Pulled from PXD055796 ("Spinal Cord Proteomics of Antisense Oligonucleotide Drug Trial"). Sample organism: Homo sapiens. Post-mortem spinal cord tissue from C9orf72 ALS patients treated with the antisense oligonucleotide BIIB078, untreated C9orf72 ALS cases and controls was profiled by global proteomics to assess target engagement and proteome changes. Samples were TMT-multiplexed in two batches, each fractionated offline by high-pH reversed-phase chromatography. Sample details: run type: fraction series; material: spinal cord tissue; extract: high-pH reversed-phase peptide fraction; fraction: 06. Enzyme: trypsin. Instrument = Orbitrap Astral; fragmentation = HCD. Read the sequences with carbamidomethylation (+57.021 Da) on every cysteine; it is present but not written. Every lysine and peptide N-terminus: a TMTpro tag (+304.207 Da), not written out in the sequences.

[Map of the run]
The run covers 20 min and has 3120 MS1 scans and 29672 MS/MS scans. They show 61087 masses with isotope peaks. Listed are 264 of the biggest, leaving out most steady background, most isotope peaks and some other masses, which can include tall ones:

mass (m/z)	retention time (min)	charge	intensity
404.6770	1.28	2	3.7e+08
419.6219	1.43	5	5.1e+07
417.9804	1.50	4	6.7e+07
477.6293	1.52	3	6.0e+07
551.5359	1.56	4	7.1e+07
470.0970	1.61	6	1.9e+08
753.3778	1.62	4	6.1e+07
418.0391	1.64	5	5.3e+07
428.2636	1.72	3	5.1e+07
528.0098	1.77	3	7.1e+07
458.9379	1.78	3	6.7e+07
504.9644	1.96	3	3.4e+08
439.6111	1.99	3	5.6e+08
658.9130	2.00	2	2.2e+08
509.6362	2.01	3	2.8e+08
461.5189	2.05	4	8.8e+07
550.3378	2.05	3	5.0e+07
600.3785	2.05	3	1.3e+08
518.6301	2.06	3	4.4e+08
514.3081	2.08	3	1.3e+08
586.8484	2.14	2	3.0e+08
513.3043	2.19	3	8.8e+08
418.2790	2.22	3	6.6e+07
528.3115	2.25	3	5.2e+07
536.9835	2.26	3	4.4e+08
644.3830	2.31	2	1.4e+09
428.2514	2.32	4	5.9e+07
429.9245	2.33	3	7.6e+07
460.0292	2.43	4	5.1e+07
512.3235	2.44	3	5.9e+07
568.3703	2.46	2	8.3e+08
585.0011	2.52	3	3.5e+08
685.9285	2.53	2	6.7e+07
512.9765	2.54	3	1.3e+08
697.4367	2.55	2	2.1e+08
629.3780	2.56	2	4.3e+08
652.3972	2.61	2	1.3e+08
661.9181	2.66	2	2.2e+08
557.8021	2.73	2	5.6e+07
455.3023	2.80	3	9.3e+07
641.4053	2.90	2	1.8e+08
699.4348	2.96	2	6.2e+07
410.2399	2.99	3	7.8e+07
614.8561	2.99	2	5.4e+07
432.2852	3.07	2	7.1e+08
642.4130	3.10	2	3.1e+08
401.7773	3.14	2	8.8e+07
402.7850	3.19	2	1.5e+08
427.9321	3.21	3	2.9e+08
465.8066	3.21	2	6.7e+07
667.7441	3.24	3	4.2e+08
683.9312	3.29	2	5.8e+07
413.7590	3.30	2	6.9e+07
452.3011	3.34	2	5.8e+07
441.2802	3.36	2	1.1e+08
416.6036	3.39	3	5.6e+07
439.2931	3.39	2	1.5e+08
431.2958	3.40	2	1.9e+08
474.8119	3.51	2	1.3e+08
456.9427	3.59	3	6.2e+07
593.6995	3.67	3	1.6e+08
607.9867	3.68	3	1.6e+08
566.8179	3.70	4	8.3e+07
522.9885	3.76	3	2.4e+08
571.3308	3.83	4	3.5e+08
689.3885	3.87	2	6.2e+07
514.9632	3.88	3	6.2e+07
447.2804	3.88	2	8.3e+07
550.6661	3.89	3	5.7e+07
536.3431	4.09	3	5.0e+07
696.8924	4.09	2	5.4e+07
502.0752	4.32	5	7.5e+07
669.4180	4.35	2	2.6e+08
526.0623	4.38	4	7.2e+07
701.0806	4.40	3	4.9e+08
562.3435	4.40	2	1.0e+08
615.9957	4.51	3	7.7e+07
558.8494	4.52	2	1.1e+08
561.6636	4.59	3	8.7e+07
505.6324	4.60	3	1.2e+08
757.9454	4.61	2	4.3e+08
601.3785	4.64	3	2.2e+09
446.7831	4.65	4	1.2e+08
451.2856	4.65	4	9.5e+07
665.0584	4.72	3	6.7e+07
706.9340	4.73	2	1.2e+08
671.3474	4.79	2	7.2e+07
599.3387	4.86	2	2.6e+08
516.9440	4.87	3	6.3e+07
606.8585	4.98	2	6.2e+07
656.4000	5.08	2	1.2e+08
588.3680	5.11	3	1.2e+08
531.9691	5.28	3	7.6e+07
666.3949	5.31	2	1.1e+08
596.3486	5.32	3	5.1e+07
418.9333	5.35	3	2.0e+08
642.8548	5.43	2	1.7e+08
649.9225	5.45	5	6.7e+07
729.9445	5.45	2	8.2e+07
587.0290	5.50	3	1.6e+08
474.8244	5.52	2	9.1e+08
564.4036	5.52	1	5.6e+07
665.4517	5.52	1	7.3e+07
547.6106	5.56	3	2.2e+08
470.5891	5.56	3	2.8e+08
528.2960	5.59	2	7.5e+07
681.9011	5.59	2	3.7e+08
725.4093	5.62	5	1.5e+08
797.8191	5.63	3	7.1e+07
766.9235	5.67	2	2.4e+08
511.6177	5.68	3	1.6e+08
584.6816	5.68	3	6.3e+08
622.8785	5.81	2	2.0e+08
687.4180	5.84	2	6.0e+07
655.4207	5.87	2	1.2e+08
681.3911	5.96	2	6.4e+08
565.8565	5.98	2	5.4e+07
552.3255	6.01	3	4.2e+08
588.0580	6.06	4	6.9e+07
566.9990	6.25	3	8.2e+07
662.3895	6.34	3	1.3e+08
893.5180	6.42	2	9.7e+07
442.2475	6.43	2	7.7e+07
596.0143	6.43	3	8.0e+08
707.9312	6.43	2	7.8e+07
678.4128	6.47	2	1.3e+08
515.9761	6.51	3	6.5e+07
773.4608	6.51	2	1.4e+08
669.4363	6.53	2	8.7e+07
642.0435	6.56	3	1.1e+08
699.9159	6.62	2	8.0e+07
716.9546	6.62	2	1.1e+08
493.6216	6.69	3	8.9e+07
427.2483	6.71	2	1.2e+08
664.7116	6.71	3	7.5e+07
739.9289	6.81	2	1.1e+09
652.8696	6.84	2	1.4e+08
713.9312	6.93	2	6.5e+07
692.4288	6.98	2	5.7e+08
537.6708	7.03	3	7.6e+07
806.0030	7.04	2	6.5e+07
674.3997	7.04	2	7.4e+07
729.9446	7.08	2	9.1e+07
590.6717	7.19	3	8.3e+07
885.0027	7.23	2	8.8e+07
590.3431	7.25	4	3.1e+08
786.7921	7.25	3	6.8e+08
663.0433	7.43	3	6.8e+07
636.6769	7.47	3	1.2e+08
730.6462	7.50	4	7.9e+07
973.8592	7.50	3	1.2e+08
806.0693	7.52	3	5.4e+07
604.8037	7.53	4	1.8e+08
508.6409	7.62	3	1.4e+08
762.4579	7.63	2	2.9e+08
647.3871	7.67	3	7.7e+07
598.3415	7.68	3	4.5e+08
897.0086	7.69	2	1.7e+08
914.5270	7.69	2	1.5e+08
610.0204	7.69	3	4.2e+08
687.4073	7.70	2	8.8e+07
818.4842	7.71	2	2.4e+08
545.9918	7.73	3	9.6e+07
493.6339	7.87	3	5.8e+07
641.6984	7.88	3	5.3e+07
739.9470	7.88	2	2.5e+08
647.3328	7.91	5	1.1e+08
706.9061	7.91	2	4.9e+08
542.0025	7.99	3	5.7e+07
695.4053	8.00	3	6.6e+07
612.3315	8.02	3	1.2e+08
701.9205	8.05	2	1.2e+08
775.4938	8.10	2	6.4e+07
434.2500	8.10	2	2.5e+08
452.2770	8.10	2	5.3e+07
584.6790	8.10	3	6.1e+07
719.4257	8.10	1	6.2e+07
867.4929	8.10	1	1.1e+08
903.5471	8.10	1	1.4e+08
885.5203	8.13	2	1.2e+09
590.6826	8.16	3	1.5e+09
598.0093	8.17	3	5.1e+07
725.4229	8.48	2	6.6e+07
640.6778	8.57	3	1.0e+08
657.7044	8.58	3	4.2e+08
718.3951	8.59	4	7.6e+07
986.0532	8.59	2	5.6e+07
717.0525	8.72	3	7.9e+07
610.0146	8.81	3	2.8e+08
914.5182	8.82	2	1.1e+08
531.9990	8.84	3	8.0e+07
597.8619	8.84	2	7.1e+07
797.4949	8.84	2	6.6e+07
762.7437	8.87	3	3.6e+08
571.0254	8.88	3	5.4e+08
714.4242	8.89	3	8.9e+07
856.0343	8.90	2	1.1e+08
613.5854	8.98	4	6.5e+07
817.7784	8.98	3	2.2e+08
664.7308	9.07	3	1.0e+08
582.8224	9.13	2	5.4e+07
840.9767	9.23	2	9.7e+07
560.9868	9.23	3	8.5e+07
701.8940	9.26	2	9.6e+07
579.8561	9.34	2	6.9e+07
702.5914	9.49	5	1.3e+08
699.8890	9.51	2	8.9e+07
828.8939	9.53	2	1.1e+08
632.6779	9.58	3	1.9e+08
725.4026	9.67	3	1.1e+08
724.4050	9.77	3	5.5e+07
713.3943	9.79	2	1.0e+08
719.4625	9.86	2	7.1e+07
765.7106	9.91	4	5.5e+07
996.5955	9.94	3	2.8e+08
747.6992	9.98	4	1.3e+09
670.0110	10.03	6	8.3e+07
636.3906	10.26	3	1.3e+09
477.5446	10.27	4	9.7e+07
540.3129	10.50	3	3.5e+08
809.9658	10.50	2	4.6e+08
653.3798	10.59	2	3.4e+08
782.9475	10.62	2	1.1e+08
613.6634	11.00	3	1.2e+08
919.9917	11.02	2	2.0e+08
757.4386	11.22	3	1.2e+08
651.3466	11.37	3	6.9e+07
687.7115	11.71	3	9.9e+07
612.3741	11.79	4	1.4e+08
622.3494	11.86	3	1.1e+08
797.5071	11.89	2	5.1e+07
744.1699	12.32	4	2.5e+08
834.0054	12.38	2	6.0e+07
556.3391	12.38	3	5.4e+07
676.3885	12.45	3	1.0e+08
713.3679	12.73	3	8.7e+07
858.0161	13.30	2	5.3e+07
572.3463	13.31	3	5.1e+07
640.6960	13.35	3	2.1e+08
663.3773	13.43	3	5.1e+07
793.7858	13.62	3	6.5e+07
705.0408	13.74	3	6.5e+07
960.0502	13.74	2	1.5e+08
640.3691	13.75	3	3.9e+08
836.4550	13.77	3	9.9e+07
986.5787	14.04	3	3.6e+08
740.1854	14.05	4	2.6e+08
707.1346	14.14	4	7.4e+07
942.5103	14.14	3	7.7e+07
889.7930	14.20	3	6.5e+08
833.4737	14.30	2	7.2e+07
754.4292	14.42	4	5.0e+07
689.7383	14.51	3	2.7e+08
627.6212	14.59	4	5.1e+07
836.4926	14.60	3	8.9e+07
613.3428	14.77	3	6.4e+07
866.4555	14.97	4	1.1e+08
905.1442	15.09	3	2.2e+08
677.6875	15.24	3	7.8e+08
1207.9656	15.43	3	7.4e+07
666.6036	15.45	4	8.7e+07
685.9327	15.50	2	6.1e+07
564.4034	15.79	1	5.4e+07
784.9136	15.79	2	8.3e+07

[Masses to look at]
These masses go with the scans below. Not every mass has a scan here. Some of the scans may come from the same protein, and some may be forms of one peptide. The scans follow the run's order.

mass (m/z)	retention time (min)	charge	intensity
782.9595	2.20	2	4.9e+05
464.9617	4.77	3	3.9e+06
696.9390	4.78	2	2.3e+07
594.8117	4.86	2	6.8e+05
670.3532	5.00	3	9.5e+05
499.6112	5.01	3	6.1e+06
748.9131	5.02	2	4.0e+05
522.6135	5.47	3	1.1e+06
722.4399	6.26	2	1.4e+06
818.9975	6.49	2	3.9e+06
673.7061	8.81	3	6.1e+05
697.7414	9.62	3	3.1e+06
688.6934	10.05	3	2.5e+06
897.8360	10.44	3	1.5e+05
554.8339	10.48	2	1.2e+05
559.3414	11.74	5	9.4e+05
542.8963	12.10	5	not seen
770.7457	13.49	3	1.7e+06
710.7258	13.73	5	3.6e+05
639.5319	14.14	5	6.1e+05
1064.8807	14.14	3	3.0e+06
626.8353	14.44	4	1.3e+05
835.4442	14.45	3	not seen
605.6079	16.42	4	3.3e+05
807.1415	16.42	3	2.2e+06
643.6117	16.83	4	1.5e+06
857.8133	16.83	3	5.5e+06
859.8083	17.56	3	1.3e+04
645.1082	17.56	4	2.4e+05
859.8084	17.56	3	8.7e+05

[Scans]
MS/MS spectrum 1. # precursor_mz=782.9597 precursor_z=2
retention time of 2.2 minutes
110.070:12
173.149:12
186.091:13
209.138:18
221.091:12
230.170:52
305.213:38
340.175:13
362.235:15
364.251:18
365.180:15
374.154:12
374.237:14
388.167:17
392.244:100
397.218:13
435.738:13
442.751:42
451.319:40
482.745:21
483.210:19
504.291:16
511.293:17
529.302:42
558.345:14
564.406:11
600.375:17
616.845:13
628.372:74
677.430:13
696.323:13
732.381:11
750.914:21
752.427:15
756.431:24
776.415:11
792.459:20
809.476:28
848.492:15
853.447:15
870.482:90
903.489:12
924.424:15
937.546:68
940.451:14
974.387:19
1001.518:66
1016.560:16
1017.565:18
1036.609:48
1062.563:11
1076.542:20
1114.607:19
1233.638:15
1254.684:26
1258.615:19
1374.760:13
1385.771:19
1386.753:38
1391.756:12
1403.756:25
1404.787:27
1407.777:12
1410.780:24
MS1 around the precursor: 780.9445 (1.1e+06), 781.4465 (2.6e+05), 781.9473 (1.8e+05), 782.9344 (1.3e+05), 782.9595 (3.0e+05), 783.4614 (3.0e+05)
Fragment matches:
* 110.070 = imm(H)
* 305.213 = tag ion
* 364.251 = a1
* 392.244 = b1
* 451.319 = y1
* 564.406 = y2
* 756.431 = b5
* 792.459 = y4-NH3
* 809.476 = y4
* 1001.518 = b7
* 1114.607 = b8
Top hit: SGGHLMNLK (80%); alternatively SGGHLNMLK (10%)
Protein: Mediator of RNA polymerase II transcription subunit 1 (MED1, Q15648), if the peptide is right

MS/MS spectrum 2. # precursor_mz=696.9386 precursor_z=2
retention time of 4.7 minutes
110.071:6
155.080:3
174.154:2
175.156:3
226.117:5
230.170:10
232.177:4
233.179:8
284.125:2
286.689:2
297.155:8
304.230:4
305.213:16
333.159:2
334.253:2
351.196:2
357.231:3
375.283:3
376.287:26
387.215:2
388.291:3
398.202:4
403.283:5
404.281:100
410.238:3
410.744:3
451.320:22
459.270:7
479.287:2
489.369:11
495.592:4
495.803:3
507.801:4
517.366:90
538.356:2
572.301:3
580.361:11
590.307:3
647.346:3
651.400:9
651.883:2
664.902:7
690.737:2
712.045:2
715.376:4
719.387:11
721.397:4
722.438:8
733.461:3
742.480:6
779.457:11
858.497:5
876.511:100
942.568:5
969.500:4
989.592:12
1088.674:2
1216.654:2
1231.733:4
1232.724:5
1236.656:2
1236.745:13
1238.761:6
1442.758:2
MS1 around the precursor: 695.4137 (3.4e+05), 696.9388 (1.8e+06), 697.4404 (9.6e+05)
Fragment matches:
* 155.080 = int PG
* 226.117 = int PGA
* 297.155 = int PGAA
* 305.213 = tag ion
* 376.287 = a1
* 404.281 = b1
* 451.320 = y1
* 489.369 = a2
* 517.366 = b2
* 580.361 = y2
* 651.400 = y3
* 722.438 = y4
* 742.480 = b5
* 779.457 = y5
* 858.497 = y6-H2O
* 876.511 = y6
* 942.568 = b7
* 989.592 = y7
Top hit: VIPGAAEK (99%)
Protein: Septin-2 (SEPTIN2, Q15019)

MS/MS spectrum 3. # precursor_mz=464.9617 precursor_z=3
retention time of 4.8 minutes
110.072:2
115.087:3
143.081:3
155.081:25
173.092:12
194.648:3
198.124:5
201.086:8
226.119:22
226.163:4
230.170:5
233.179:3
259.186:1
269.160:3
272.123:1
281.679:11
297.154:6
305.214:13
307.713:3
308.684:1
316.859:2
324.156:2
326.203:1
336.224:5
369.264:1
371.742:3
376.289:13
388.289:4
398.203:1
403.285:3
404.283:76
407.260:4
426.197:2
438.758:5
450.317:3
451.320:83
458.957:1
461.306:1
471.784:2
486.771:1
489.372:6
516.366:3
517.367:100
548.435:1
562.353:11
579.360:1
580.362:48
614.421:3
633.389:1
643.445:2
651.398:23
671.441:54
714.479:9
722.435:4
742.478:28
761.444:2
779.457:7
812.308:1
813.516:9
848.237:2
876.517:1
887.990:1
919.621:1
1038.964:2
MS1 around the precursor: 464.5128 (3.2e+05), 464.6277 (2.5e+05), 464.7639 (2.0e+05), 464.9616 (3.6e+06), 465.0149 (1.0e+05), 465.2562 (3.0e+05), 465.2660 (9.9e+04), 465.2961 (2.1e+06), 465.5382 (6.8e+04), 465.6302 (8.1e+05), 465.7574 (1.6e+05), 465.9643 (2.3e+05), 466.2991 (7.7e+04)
The same neutral mass as scan 2, at another charge and at about the same time. The peaks in common include scan 2's b2, b5, y1, y2, y3, y4, y5 and y6.
Fragment matches:
* 115.087 = int AA-CO
* 143.081 = int AA
* 155.081 = int PG
* 173.092 = int AE-CO
* 201.086 = int AE
* 226.119 = int PGA
* 226.163 = y1²⁺
* 272.123 = int AAE
* 281.679 = y2-H2O²⁺
* 297.154 = int PGAA
* 305.214 = tag ion
* 326.203 = y3²⁺
* 376.289 = a1
* 404.283 = b1
* 426.197 = int PGAAE
* 438.758 = y6²⁺
* 451.320 = y1
* 458.957 = p-H2O³⁺
* 489.372 = a2
* 517.367 = b2
* 562.353 = y2-H2O
* 580.362 = y2
* 614.421 = b3
* 633.389 = y3-H2O
* 643.445 = a4
* 651.398 = y3
* 671.441 = b4
* 714.479 = a5
* 722.435 = y4
* 742.478 = b5
* 761.444 = y5-H2O
* 779.457 = y5
* 813.516 = b6
* 876.517 = y6
Top hit: VIPGAAEK (99%)
Protein: Septin-2 (SEPTIN2, Q15019)

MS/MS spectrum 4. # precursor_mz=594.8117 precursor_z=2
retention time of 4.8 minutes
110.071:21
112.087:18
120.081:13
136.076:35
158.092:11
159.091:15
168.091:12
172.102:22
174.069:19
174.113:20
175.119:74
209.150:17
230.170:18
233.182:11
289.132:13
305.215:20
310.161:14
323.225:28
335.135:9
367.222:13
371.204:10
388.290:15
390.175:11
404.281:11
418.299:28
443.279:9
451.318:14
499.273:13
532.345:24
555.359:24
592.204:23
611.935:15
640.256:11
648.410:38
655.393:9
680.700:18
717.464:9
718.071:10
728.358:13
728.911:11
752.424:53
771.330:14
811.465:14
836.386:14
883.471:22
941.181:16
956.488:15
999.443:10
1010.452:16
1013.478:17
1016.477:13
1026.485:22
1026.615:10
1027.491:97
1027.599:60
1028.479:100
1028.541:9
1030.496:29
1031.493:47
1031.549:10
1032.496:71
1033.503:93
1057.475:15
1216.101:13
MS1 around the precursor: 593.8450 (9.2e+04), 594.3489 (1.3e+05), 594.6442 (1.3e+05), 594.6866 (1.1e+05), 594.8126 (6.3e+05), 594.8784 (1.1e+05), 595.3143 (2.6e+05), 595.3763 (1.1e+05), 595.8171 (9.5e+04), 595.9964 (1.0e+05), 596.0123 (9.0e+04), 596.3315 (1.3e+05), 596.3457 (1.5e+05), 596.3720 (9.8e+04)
Fragment matches:
* 112.087 = imm(R-NH3)
* 136.076 = imm(Y)
* 158.092 = y1-NH3
* 175.119 = y1
* 289.132 = y2-NH3
* 305.215 = tag ion
* 418.299 = b1
* 532.345 = b3
* 640.256 = y5-NH3
* 752.424 = b5
* 771.330 = y7
* 883.471 = b6
Top hit: LGGYGMMR (98%)
Protein: NADH-ubiquinone oxidoreductase chain 4 (MT-ND4, P03905)

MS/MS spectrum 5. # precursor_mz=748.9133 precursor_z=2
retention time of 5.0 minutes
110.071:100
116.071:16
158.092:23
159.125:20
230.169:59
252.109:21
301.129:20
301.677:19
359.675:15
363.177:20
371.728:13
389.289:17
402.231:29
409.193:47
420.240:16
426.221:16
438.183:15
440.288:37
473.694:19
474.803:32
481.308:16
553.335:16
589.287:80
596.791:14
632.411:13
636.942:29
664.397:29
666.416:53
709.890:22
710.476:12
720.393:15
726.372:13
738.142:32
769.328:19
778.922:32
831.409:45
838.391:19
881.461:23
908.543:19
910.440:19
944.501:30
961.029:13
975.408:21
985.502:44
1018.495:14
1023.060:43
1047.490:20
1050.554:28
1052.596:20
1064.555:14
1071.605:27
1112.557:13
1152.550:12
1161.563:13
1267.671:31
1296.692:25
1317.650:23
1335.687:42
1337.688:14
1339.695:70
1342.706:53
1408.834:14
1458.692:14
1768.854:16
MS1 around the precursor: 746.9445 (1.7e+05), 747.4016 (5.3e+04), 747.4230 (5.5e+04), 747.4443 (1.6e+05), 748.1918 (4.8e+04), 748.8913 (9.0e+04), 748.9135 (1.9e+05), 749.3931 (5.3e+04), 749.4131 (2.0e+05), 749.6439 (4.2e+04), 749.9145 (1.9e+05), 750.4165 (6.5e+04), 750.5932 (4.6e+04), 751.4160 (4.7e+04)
Fragment matches:
* 110.071 = imm(H)
* 158.092 = y1-NH3
* 409.193 = y3-NH3
* 426.221 = y3
* 553.335 = b2
* 589.287 = y4
* 666.416 = b3
* 831.409 = y6
* 908.543 = b5
* 944.501 = y7
* 1071.605 = b6
Top hit: TFLLEYHNR (95%)
Protein: Sorting nexin-6 (SNX6, Q9UNH7)

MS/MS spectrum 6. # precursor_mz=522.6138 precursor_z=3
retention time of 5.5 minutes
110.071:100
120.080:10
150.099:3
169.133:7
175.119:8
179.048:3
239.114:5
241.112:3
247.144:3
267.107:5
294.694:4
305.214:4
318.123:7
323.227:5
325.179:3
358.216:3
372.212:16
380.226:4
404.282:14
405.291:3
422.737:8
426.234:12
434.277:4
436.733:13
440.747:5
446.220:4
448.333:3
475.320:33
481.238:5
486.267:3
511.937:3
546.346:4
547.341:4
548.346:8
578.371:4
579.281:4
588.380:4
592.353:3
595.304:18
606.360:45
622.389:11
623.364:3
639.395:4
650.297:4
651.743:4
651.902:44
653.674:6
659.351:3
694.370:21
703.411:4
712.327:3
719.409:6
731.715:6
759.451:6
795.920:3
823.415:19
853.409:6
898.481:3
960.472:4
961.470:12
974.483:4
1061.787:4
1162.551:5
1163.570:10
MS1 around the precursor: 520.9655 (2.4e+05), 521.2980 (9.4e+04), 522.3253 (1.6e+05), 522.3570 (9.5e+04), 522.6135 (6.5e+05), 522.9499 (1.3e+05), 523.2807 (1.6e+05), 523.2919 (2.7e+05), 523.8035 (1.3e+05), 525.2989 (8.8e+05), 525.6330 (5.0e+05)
Fragment matches:
* 110.071 = imm(H)
* 120.080 = imm(F)
* 175.119 = y1
* 239.114 = int HE-CO
* 247.144 = int VF
* 267.107 = int HE
* 305.214 = tag ion
* 318.123 = y2-NH3
* 372.212 = b4²⁺
* 404.282 = b1
* 436.733 = b5²⁺
* 475.320 = b2
* 486.267 = b6²⁺
* 578.371 = a3
* 595.304 = y4
* 606.360 = b3
* 694.370 = y5
* 823.415 = y6
* 960.472 = y7
* 1162.551 = y9
Top hit: VAMHEVFLCR (99%)
Protein: Sorting nexin-6 (SNX6, Q9UNH7)

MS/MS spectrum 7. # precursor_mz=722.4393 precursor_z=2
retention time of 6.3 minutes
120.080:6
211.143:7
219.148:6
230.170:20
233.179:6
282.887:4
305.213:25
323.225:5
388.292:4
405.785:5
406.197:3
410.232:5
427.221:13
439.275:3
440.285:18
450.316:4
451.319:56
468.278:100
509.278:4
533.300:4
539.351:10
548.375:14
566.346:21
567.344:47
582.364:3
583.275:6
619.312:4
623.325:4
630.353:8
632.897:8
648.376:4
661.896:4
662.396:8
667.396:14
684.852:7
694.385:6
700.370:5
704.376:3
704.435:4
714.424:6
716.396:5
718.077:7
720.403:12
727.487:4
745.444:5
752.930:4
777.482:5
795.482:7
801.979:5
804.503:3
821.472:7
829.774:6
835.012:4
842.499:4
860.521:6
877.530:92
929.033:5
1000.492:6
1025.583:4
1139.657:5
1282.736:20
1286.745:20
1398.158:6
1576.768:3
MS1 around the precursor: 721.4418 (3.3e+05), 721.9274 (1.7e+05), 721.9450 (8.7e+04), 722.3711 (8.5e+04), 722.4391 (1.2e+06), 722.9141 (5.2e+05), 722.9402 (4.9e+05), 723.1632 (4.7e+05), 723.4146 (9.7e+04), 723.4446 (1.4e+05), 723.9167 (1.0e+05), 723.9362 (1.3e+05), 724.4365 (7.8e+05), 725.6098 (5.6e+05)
Fragment matches:
* 211.143 = int PL
* 305.213 = tag ion
* 427.221 = int PLTD
* 440.285 = a1
* 451.319 = y1
* 468.278 = b1
* 539.351 = a2
* 566.346 = y2
* 567.344 = b2
* 667.396 = y3
* 777.482 = b4
* 860.521 = b5-H2O
* 877.530 = y5
Top hit: YVPLTDK (95%)
Protein: Protein-L-isoaspartate(D-aspartate) O-methyltransferase (PCMT1, P22061)

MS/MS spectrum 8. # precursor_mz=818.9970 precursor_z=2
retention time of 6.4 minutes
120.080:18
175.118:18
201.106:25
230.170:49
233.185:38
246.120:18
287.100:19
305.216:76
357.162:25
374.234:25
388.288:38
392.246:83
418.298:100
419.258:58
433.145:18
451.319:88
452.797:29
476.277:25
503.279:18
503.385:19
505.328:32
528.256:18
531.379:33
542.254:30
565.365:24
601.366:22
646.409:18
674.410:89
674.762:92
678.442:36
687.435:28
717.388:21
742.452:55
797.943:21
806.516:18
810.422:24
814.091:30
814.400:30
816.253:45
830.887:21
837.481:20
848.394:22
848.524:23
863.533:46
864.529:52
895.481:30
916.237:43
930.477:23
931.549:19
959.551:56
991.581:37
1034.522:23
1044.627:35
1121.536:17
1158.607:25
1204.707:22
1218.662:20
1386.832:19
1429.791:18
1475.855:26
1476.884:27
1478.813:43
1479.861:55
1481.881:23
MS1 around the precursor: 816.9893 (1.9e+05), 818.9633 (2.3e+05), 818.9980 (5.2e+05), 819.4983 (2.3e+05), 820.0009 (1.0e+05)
Fragment matches:
* 305.216 = tag ion
* 418.298 = b1
* 451.319 = y1
* 503.385 = a2
* 531.379 = b2
* 565.365 = y2
* 646.409 = b3
* 678.442 = y3
* 806.516 = y4
* 863.533 = y5
* 931.549 = a6
* 959.551 = b6
* 991.581 = y6
Top hit: LLDQGQLNK (99%)
Protein: Clathrin heavy chain 1 (CLTC, Q00610) (or a close relative)

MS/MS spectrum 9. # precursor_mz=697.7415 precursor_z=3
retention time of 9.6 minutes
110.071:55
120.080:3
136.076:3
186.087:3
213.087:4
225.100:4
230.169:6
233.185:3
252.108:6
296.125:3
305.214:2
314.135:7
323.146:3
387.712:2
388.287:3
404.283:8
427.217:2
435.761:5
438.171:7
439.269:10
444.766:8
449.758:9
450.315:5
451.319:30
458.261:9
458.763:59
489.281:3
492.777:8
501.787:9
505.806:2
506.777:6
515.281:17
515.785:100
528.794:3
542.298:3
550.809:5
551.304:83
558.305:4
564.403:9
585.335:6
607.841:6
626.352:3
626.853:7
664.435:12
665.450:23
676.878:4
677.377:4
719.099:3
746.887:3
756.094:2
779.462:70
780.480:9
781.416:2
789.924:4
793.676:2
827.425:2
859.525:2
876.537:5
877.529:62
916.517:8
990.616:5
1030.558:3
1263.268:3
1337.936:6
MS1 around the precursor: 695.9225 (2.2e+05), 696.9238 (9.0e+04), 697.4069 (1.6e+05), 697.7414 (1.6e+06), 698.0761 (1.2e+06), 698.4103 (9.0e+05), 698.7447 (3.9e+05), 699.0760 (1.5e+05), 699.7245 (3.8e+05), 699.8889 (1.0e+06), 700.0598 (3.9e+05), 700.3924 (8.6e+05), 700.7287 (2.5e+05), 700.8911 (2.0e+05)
Fragment matches:
* 110.071 = imm(H)
* 120.080 = imm(F)
* 186.087 = int NA
* 213.087 = int PD
* 252.108 = int HN
* 296.125 = int PDT-H2O
* 305.214 = tag ion
* 314.135 = int PDT
* 323.146 = int HNA
* 404.283 = b1
* 427.217 = int LPDT
* 438.171 = int DHNA
* 439.269 = y5²⁺
* 449.758 = b5-H2O²⁺
* 451.319 = y1
* 458.763 = b5²⁺
* 506.777 = b6-H2O²⁺
* 515.785 = b6²⁺
* 542.298 = b7-H2O²⁺
* 551.304 = b7²⁺
* 564.403 = y2
* 607.841 = b8²⁺
* 664.435 = b3
* 665.450 = y3
* 779.462 = b4
* 780.480 = y4
* 859.525 = y5-H2O
* 877.529 = y5
* 916.517 = b5
* 990.616 = y6
* 1030.558 = b6
Top hit: VFLDHNALPDTLK (99%)
Protein: Integrin beta-2 (ITGB2, P05107)

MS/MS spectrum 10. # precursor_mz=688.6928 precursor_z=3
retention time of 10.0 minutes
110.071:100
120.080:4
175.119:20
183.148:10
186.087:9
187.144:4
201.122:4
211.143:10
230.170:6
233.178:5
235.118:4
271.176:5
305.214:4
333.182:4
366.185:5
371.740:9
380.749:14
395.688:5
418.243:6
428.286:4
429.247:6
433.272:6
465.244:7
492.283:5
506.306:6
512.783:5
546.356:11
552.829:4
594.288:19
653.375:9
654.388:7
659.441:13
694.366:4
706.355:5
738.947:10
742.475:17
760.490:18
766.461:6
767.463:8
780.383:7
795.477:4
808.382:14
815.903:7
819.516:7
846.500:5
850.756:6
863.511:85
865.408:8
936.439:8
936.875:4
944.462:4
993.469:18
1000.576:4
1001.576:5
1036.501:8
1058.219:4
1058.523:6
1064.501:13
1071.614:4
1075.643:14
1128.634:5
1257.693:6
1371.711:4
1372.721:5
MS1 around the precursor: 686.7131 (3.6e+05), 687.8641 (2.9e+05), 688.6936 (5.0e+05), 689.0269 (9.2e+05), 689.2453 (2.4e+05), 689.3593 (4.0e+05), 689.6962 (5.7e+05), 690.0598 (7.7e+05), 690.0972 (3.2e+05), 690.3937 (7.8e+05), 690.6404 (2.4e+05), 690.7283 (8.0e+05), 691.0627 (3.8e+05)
Fragment matches:
* 110.071 = imm(H)
* 120.080 = imm(F)
* 175.119 = y1
* 183.148 = int PL-CO
* 186.087 = int GAG
* 211.143 = int PL
* 235.118 = int HP
* 271.176 = y2-NH3
* 305.214 = tag ion
* 418.243 = y3-NH3
* 429.247 = int PLFA
* 465.244 = b1
* 492.283 = y8-NH3²⁺
* 506.306 = y4
* 594.288 = b2
* 653.375 = y5
* 706.355 = b11²⁺
* 766.461 = y6
* 780.383 = a4
* 808.382 = b4
* 846.500 = y7-NH3
* 863.511 = y7
* 865.408 = b5
* 936.439 = b6
* 993.469 = b7
* 1000.576 = y8
* 1001.576 = y8 isotope
* 1036.501 = a8
* 1064.501 = b8
* 1071.614 = y9
* 1128.634 = y10
* 1371.711 = y13
* 1372.721 = y13 isotope
Top hit: CEVN(+0.98)GAGAHPLFAFLR (99%)
Protein: Glutathione peroxidase 1 (GPX1, P07203)

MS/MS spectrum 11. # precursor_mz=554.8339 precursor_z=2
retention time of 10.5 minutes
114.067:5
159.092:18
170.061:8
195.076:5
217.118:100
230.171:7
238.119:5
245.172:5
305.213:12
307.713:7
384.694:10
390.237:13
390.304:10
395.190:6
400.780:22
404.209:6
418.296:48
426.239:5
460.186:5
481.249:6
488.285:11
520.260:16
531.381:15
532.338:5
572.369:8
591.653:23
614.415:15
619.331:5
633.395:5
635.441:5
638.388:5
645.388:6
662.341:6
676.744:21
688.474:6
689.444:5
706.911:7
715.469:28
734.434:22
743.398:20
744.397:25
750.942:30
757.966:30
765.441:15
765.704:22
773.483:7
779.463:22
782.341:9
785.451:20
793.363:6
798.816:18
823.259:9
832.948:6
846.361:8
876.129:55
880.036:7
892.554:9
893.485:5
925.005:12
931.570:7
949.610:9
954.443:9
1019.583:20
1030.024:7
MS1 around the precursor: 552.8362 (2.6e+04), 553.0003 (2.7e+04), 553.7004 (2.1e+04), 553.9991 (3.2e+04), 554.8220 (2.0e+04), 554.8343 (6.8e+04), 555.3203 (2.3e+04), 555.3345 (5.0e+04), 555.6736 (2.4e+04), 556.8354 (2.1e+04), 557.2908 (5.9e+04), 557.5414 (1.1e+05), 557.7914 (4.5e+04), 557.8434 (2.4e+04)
Fragment matches:
* 217.118 = y2
* 305.213 = tag ion
* 390.304 = a1
* 418.296 = b1
* 531.381 = b2
* 614.415 = b3-H2O
* 715.469 = b4-CH4SO
* 779.463 = b4
* 892.554 = b5
Top hit: IITM(+15.99)LPT (90%)
Protein: 3-hydroxyisobutyrate dehydrogenase, mitochondrial (HIBADH, P31937) (or a close relative)

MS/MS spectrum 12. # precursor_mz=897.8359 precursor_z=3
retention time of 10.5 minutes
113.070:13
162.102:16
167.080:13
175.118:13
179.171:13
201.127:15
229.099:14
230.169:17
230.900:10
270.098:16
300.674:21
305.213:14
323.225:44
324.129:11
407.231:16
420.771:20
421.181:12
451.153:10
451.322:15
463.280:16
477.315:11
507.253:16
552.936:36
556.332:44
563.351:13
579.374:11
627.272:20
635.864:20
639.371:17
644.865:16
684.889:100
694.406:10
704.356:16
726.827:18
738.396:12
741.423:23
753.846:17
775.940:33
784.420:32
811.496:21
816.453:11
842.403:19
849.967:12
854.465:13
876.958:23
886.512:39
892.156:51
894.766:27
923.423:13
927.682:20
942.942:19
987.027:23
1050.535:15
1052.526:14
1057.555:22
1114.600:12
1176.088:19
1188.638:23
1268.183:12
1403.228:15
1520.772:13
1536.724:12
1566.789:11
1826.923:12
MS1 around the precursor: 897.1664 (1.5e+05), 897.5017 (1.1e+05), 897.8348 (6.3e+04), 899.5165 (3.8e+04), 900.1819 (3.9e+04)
Fragment matches: none
Top hit: no confident match

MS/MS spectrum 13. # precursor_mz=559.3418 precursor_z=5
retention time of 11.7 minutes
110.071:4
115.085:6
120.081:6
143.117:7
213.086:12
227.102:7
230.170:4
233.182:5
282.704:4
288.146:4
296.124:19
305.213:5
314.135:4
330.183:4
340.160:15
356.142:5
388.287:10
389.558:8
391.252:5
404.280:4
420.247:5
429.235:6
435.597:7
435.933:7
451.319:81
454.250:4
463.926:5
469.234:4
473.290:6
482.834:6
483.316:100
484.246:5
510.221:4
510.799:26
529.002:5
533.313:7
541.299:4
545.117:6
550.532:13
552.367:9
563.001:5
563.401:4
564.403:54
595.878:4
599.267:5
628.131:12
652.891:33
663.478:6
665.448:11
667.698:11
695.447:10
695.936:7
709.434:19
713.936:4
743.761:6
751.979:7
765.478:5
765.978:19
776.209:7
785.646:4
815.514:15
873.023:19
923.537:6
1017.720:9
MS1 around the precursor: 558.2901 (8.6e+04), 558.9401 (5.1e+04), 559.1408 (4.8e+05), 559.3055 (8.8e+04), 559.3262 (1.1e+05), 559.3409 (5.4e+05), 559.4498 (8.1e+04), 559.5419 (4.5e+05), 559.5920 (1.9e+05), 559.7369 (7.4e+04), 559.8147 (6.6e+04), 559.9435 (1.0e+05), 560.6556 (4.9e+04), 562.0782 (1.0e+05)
Fragment matches:
* 213.086 = int DP
* 282.704 = y2²⁺
* 296.124 = int PDT-H2O
* 305.213 = tag ion
* 314.135 = int PDT
* 340.160 = int PQN
* 420.247 = b1
* 451.319 = y1
* 483.316 = b3²⁺
* 564.403 = y2
* 595.878 = b5²⁺
* 652.891 = b6²⁺
* 663.478 = y3
* 709.434 = b7²⁺
* 765.978 = b8²⁺
* 815.514 = b9²⁺
* 873.023 = b10²⁺
Top hit: DIKPQNLLVDPDTAVLK with an M+1 precursor (90%)
Protein: Glycogen synthase kinase-3 alpha (GSK3A, P49840)

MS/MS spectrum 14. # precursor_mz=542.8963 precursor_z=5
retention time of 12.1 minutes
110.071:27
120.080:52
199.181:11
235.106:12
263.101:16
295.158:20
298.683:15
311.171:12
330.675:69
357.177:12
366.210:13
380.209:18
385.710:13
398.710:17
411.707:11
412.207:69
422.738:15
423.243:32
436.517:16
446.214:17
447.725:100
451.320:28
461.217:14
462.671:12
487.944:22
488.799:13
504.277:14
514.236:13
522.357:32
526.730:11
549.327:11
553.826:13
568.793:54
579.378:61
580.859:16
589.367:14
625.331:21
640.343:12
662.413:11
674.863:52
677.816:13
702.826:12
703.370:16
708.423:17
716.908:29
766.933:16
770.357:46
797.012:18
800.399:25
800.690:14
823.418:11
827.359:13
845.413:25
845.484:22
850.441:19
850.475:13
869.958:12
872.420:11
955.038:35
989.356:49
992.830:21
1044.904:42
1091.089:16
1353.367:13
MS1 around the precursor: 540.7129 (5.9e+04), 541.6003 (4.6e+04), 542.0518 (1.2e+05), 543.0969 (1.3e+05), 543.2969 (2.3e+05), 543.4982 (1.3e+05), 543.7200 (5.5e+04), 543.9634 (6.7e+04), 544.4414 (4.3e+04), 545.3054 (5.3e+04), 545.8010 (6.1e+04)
Fragment matches:
* 110.071 = imm(H)
* 120.080 = imm(F)
* 235.106 = int AY
* 263.101 = int FD
* 295.158 = b2²⁺
* 330.675 = b3²⁺
* 357.177 = int DQL
* 412.207 = b4²⁺
* 423.243 = y5²⁺
* 447.725 = b5²⁺
* 451.320 = y1
* 487.944 = y10³⁺
* 504.277 = b6²⁺
* 522.357 = y2
* 568.793 = b7²⁺
* 579.378 = y3
* 625.331 = b8²⁺
* 674.863 = y9²⁺
* 708.423 = y4
* 823.418 = b4
* 845.484 = y5
Top hit: M(+15.99)HAYALELLFDQLHEGAK (98%)
Protein: Protein-L-isoaspartate(D-aspartate) O-methyltransferase (PCMT1, P22061)

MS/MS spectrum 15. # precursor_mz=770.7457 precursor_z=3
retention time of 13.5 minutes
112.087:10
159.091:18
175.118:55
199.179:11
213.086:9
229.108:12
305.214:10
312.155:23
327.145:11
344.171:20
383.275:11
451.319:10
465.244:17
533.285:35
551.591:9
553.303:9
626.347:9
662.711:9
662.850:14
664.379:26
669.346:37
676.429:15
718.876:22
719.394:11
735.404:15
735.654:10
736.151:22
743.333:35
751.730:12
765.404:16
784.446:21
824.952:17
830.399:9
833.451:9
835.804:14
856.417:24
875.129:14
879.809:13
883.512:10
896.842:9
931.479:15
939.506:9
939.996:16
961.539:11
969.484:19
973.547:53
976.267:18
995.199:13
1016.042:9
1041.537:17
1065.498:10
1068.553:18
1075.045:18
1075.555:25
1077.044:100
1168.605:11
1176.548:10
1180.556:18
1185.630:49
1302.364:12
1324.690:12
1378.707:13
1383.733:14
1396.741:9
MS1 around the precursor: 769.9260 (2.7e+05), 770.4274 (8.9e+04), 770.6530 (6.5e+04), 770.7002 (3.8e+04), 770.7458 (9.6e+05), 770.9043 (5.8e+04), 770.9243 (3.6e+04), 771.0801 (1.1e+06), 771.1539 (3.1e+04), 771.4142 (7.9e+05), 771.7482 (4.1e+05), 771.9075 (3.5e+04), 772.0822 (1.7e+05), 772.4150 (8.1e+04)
Fragment matches:
* 112.087 = imm(R-NH3)
* 159.091 = imm(W)
* 175.118 = y1
* 213.086 = int PD
* 305.214 = tag ion
* 312.155 = int PDV
* 344.171 = y2-NH3
* 383.275 = int LLR
* 465.244 = b1
* 533.285 = y4
* 662.850 = y11-NH3²⁺
* 669.346 = b8²⁺
* 718.876 = b9²⁺
* 719.394 = y12-NH3²⁺
* 743.333 = b3
* 784.446 = y13²⁺
* 824.952 = b11²⁺
* 833.451 = y14-NH3²⁺
* 856.417 = b4
* 931.479 = b13-NH3²⁺
* 939.996 = b13²⁺
* 973.547 = y8
* 1068.553 = b15²⁺
* 1168.605 = y10-NH3
* 1185.630 = y10
* 1324.690 = y11-NH3
Top hit: CYDLLRPDVVLETAWR (99%)
Protein: Clathrin heavy chain 1 (CLTC, Q00610)

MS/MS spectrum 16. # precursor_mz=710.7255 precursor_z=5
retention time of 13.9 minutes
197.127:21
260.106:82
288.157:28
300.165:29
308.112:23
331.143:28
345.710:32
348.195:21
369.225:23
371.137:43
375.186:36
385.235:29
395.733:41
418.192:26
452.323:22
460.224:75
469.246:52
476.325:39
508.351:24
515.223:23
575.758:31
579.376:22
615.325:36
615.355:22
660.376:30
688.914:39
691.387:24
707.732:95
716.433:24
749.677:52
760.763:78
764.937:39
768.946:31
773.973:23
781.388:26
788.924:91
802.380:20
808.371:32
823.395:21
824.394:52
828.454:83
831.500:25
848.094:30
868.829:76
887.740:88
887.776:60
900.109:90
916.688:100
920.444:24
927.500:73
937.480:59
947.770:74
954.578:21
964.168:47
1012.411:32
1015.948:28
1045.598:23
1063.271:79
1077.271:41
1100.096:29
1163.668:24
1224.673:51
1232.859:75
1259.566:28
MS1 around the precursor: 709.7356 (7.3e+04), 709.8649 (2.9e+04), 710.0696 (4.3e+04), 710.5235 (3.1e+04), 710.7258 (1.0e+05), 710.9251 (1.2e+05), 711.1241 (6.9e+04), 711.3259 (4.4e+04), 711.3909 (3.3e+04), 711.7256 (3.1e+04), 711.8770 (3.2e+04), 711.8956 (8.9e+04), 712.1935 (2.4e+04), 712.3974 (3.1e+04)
Fragment matches:
* 460.224 = y10²⁺
* 824.394 = b4
* 920.444 = b5-NH3
* 937.480 = b5
Top hit: MQEMIARMQ(+0.98)AQMQMQMQGGDGDGGALGHHV with an M+1 precursor (10%); alternatively MQEMIARMQAQMQMQMQ(+0.98)GGDGDGGALGHHV with an M+1 precursor (10%); alternatively MQEMIARMQAQMQ(+0.98)MQMQGGDGDGGALGHHV with an M+1 precursor (10%); alternatively MQEMIARMQAQMQMQ(+0.98)MQGGDGDGGALGHHV with an M+1 precursor (10%)
Protein: Septin-2 (SEPTIN2, Q15019), if the peptide is right

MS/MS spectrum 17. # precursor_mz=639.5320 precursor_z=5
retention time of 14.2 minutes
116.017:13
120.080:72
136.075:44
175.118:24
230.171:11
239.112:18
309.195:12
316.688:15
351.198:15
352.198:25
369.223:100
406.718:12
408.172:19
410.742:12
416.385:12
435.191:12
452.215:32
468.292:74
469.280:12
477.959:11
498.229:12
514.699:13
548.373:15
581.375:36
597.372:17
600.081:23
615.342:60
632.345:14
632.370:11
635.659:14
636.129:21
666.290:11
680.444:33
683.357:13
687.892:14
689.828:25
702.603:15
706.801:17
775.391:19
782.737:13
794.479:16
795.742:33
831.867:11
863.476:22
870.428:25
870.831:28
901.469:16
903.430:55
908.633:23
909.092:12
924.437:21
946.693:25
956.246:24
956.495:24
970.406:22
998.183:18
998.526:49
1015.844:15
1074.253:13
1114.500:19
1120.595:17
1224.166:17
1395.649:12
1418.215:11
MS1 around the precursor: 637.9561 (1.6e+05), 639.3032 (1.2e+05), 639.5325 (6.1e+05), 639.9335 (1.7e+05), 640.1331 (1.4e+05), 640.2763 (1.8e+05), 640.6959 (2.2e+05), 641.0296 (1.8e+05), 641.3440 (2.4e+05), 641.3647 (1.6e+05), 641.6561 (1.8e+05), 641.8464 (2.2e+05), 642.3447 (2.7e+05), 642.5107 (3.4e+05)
Fragment matches:
* 120.080 = imm(F)
* 136.075 = imm(Y)
* 175.118 = y1
* 352.198 = y3-NH3
* 369.223 = y3
* 452.215 = int PPQE
* 468.292 = y4
* 581.375 = y5
* 615.342 = b2
* 680.444 = y6
* 903.430 = b4
* 1395.649 = b8
Top hit: YFCQLYTDPPQESYTTITVLVPPR with an M+1 precursor (90%)
Protein: Cell adhesion molecule 1 (CADM1, Q9BY67)

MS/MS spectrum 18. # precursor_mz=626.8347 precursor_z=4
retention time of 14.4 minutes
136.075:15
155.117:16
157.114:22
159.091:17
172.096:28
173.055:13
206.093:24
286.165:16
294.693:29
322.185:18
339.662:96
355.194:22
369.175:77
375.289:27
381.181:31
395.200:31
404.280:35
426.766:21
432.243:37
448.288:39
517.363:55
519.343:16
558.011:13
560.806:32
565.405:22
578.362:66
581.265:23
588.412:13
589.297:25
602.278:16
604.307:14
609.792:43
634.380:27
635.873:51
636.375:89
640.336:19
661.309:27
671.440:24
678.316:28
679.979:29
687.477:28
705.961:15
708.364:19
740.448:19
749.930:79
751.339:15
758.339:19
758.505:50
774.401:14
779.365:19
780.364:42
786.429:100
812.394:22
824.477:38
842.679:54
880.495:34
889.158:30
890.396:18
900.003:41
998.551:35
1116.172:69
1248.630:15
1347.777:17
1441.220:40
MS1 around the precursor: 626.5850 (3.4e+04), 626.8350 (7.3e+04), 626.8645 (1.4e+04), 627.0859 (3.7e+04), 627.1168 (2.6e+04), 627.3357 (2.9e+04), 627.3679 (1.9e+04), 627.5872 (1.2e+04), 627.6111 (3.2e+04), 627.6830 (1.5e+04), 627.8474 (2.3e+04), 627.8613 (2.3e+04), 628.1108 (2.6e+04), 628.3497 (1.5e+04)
Fragment matches:
* 136.075 = imm(Y)
* 322.185 = int AHL
* 339.662 = y6²⁺
* 381.181 = y7-H2O²⁺
* 395.200 = y3
* 448.288 = b6²⁺
* 578.362 = b8²⁺
* 581.265 = y5
* 635.873 = b9²⁺
* 636.375 = b9²⁺ isotope
* 678.316 = y6
* 687.477 = b4
* 749.930 = b11²⁺
* 758.505 = b5
* 779.365 = y7
* 780.364 = y7 isotope
* 890.396 = y8-H2O
Top hit: LLGVAHLFDLDPETPAN(+0.98)GYR with an M+1 precursor (40%)
Protein: Hormone-sensitive lipase (LIPE, Q05469), if the peptide is right

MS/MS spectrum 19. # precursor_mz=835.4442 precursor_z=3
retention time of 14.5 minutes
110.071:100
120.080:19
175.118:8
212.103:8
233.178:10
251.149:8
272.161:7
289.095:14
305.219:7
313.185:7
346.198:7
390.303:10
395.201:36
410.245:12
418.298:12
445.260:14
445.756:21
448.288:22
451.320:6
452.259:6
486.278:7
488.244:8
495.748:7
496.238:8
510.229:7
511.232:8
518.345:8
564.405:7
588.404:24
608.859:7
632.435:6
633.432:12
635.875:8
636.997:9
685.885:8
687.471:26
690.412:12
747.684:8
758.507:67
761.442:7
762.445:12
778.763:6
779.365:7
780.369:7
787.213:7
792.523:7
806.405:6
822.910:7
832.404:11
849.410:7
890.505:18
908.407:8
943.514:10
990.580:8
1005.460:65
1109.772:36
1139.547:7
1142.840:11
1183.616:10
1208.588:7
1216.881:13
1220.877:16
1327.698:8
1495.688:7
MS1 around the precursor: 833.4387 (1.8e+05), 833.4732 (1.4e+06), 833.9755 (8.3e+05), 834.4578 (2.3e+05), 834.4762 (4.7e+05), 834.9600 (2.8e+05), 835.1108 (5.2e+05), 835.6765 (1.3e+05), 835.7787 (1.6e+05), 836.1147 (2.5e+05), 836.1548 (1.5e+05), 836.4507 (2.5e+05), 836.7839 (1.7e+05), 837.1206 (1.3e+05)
Fragment matches:
* 110.071 = imm(H)
* 120.080 = imm(F)
* 175.118 = y1
* 251.149 = int HL
* 390.303 = a1
* 395.201 = y3
* 418.298 = b1
* 448.288 = b6²⁺
* 496.238 = int PETPA
* 510.229 = y4
* 511.232 = y4 isotope
* 588.404 = b3
* 635.875 = b9²⁺
* 687.471 = b4
* 758.507 = b5
* 779.365 = y7
* 780.369 = y7 isotope
* 908.407 = y8
* 1005.460 = y9
Top hit: LLGVAHLFDLDPETPAN(+0.98)GYR with an M+1 precursor (30%)
Protein: Hormone-sensitive lipase (LIPE, Q05469), if the peptide is right

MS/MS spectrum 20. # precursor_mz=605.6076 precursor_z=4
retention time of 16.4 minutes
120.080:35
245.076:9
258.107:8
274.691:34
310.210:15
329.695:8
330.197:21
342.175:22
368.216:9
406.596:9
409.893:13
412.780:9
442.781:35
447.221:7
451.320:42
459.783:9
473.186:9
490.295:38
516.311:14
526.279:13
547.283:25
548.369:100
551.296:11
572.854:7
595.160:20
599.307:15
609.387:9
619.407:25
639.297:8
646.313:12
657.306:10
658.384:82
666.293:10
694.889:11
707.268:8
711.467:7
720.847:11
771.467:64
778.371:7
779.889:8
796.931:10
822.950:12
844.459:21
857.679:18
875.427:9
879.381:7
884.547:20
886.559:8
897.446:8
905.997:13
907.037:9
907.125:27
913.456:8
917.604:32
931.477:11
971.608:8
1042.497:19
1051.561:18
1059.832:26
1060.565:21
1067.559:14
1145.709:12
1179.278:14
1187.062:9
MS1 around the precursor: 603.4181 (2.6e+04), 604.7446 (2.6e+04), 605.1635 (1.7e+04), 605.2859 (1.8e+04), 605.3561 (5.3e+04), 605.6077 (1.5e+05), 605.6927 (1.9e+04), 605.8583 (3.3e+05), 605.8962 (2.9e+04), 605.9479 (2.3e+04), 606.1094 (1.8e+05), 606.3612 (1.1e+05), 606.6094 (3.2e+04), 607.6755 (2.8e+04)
Fragment matches:
* 120.080 = imm(F)
* 245.076 = int DE
* 274.691 = y2²⁺
* 310.210 = y3²⁺
* 451.320 = y1
* 459.783 = y6²⁺
* 473.186 = int DELD
* 490.295 = b2
* 548.369 = y2
* 619.407 = y3
* 658.384 = b4
* 694.889 = y10²⁺
* 771.467 = b5
* 884.547 = b6
Top hit: NAPAIIFIDELDAIAPK (99%)
Protein: Transitional endoplasmic reticulum ATPase (VCP, P55072)

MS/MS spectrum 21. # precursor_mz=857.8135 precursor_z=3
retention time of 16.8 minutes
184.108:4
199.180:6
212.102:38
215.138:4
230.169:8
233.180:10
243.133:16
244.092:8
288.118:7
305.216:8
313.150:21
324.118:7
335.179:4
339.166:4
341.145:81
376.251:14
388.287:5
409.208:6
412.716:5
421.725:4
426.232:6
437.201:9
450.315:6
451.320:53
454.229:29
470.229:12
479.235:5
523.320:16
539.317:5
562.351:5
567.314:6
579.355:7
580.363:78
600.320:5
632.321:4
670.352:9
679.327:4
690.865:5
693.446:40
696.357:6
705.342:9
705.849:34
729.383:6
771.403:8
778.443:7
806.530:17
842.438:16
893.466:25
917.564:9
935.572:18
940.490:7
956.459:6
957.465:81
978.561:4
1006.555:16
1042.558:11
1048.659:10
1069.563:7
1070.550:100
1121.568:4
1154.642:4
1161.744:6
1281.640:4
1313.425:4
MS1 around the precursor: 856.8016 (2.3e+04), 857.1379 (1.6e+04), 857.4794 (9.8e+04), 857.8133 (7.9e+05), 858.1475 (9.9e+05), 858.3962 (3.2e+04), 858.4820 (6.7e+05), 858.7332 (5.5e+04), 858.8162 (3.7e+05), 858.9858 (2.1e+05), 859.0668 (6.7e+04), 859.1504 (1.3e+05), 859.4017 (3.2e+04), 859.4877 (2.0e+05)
Fragment matches:
* 184.108 = int PN-CO
* 212.102 = int PN
* 215.138 = int EL-CO
* 243.133 = int EL
* 244.092 = int NE
* 288.118 = int TAD
* 305.216 = tag ion
* 341.145 = int PNE
* 376.251 = b1
* 451.320 = y1
* 454.229 = int LPNE
* 523.320 = b2
* 562.351 = y2-H2O
* 567.314 = int PNELI
* 580.363 = y2
* 670.352 = b3
* 693.446 = y3
* 696.357 = int PNELIE
* 771.403 = b4
* 778.443 = b5-CH4SO
* 806.530 = y4
* 842.438 = b5
* 893.466 = b6-CH4SO
* 917.564 = y5-H2O
* 935.572 = y5
* 957.465 = b6
* 1006.555 = b7-CH4SO
* 1042.558 = a7
* 1048.659 = y6
* 1070.550 = b7
* 1161.744 = y7
* 1281.640 = b9
Top hit: AFM(+15.99)TADLPNELIELLEK (99%)
Protein: Clathrin heavy chain 1 (CLTC, Q00610) (or a close relative)

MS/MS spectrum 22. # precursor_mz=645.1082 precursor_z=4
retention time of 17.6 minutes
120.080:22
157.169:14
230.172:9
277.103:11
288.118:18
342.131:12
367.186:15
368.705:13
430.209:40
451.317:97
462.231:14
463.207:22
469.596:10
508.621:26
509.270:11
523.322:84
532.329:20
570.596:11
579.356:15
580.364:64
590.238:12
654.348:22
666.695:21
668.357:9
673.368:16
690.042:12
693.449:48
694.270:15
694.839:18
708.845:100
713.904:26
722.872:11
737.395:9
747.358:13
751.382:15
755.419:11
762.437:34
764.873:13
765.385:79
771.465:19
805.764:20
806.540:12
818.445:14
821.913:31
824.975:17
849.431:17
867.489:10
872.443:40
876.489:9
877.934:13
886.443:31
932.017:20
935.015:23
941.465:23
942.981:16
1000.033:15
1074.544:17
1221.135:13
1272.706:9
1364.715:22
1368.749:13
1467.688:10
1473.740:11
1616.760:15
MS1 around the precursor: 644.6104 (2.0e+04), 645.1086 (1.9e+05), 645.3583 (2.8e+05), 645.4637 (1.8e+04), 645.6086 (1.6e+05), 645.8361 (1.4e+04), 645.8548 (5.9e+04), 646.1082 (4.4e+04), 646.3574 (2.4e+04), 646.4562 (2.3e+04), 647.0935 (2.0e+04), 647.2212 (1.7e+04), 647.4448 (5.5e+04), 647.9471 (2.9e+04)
Compared with scan 21, the neutral mass is about 5.99 Da heavier. Shared peaks include that scan's b2, y1, y2, y3 and y4.
Fragment matches:
* 120.080 = imm(F)
* 288.118 = int TAD
* 451.317 = y1
* 523.322 = b2
* 580.364 = y2
* 654.348 = b3
* 693.449 = y3
* 713.904 = y9²⁺
* 737.395 = b4-H2O
* 755.419 = b4
* 762.437 = y10²⁺
* 806.540 = y4
* 867.489 = y12-H2O²⁺
* 876.489 = y12²⁺
* 941.465 = b6
Top hit: AFMTADLPNELIELLEK + a sodium ion in place of a proton (+21.982 Da) (site open) (90%)
Protein: Clathrin heavy chain 1 (CLTC, Q00610) (or a close relative)

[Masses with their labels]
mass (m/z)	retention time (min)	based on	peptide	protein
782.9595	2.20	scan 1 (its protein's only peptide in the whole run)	SGGHLMNLK (uncertain)	MED1, if the peptide is right (rests on one peptide)
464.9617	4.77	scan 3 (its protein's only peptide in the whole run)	VIPGAAEK	SEPTIN2 (rests on one peptide)
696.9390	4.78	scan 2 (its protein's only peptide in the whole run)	VIPGAAEK	SEPTIN2 (rests on one peptide)
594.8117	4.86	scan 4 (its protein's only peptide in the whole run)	LGGYGMMR	MT-ND4 (rests on one peptide)
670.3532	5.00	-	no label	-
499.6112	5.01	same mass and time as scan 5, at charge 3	TFLLEYHNR	SNX6
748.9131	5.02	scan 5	TFLLEYHNR	SNX6
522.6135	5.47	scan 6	VAMHEVFLCR	SNX6
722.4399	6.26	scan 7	YVPLTDK	PCMT1
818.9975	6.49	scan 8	LLDQGQLNK	CLTC (or a close relative)
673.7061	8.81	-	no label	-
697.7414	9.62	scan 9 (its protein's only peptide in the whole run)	VFLDHNALPDTLK	ITGB2 (rests on one peptide)
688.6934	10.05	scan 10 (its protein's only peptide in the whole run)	CEVN(+0.98)GAGAHPLFAFLR	GPX1 (rests on one peptide)
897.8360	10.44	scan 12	no label	-
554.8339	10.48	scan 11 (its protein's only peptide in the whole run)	IITM(+15.99)LPT	HIBADH (or a close relative) (rests on one peptide)
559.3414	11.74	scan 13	DIKPQNLLVDPDTAVLK with an M+1 precursor	GSK3A
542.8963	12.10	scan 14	M(+15.99)HAYALELLFDQLHEGAK	PCMT1
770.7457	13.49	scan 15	CYDLLRPDVVLETAWR	CLTC
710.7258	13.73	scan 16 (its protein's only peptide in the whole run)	MQEMIARMQ(+0.98)AQMQMQMQGGDGDGGALGHHV with an M+1 precursor (only a guess)	SEPTIN2, if the peptide is right (rests on one peptide)
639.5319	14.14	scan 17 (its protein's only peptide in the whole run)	YFCQLYTDPPQESYTTITVLVPPR with an M+1 precursor	CADM1 (rests on one peptide)
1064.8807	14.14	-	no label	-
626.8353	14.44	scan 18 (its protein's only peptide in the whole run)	LLGVAHLFDLDPETPAN(+0.98)GYR with an M+1 precursor (only a guess)	LIPE, if the peptide is right (rests on one peptide)
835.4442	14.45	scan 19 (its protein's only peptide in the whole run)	LLGVAHLFDLDPETPAN(+0.98)GYR with an M+1 precursor (only a guess)	LIPE, if the peptide is right (rests on one peptide)
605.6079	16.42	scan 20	NAPAIIFIDELDAIAPK	VCP
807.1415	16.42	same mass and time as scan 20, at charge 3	NAPAIIFIDELDAIAPK	VCP
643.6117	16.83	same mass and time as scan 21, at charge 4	AFM(+15.99)TADLPNELIELLEK	CLTC (or a close relative)
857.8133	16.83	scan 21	AFM(+15.99)TADLPNELIELLEK	CLTC (or a close relative)
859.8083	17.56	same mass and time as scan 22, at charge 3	AFMTADLPNELIELLEK with a sodium ion in place of a proton (+21.982 Da) (unlocalised)	CLTC (or a close relative)
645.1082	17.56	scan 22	AFMTADLPNELIELLEK with a sodium ion in place of a proton (+21.982 Da) (unlocalised)	CLTC (or a close relative)
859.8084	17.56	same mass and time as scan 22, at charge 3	AFMTADLPNELIELLEK + a sodium ion in place of a proton (+21.982 Da) (site open)	CLTC (or a close relative)

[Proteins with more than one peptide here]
- Scans 5 and 6: 2 peptides of Sorting nexin-6 (SNX6, Q9UNH7). These scans cover residues 141-150 and 215-223 of its 406 residues.
- Scans 7 and 14: 2 peptides of Protein-L-isoaspartate(D-aspartate) O-methyltransferase (PCMT1, P22061). These scans cover residues 64-81 and 213-219 of its 227 residues.
- Scans 8, 15, 21 and 22: 3 peptides of Clathrin heavy chain 1 (CLTC, Q00610). These scans cover residues 421-429, 994-1010 and 1573-1588 of its 1675 residues. 2 of the peptides could also come from a close relative.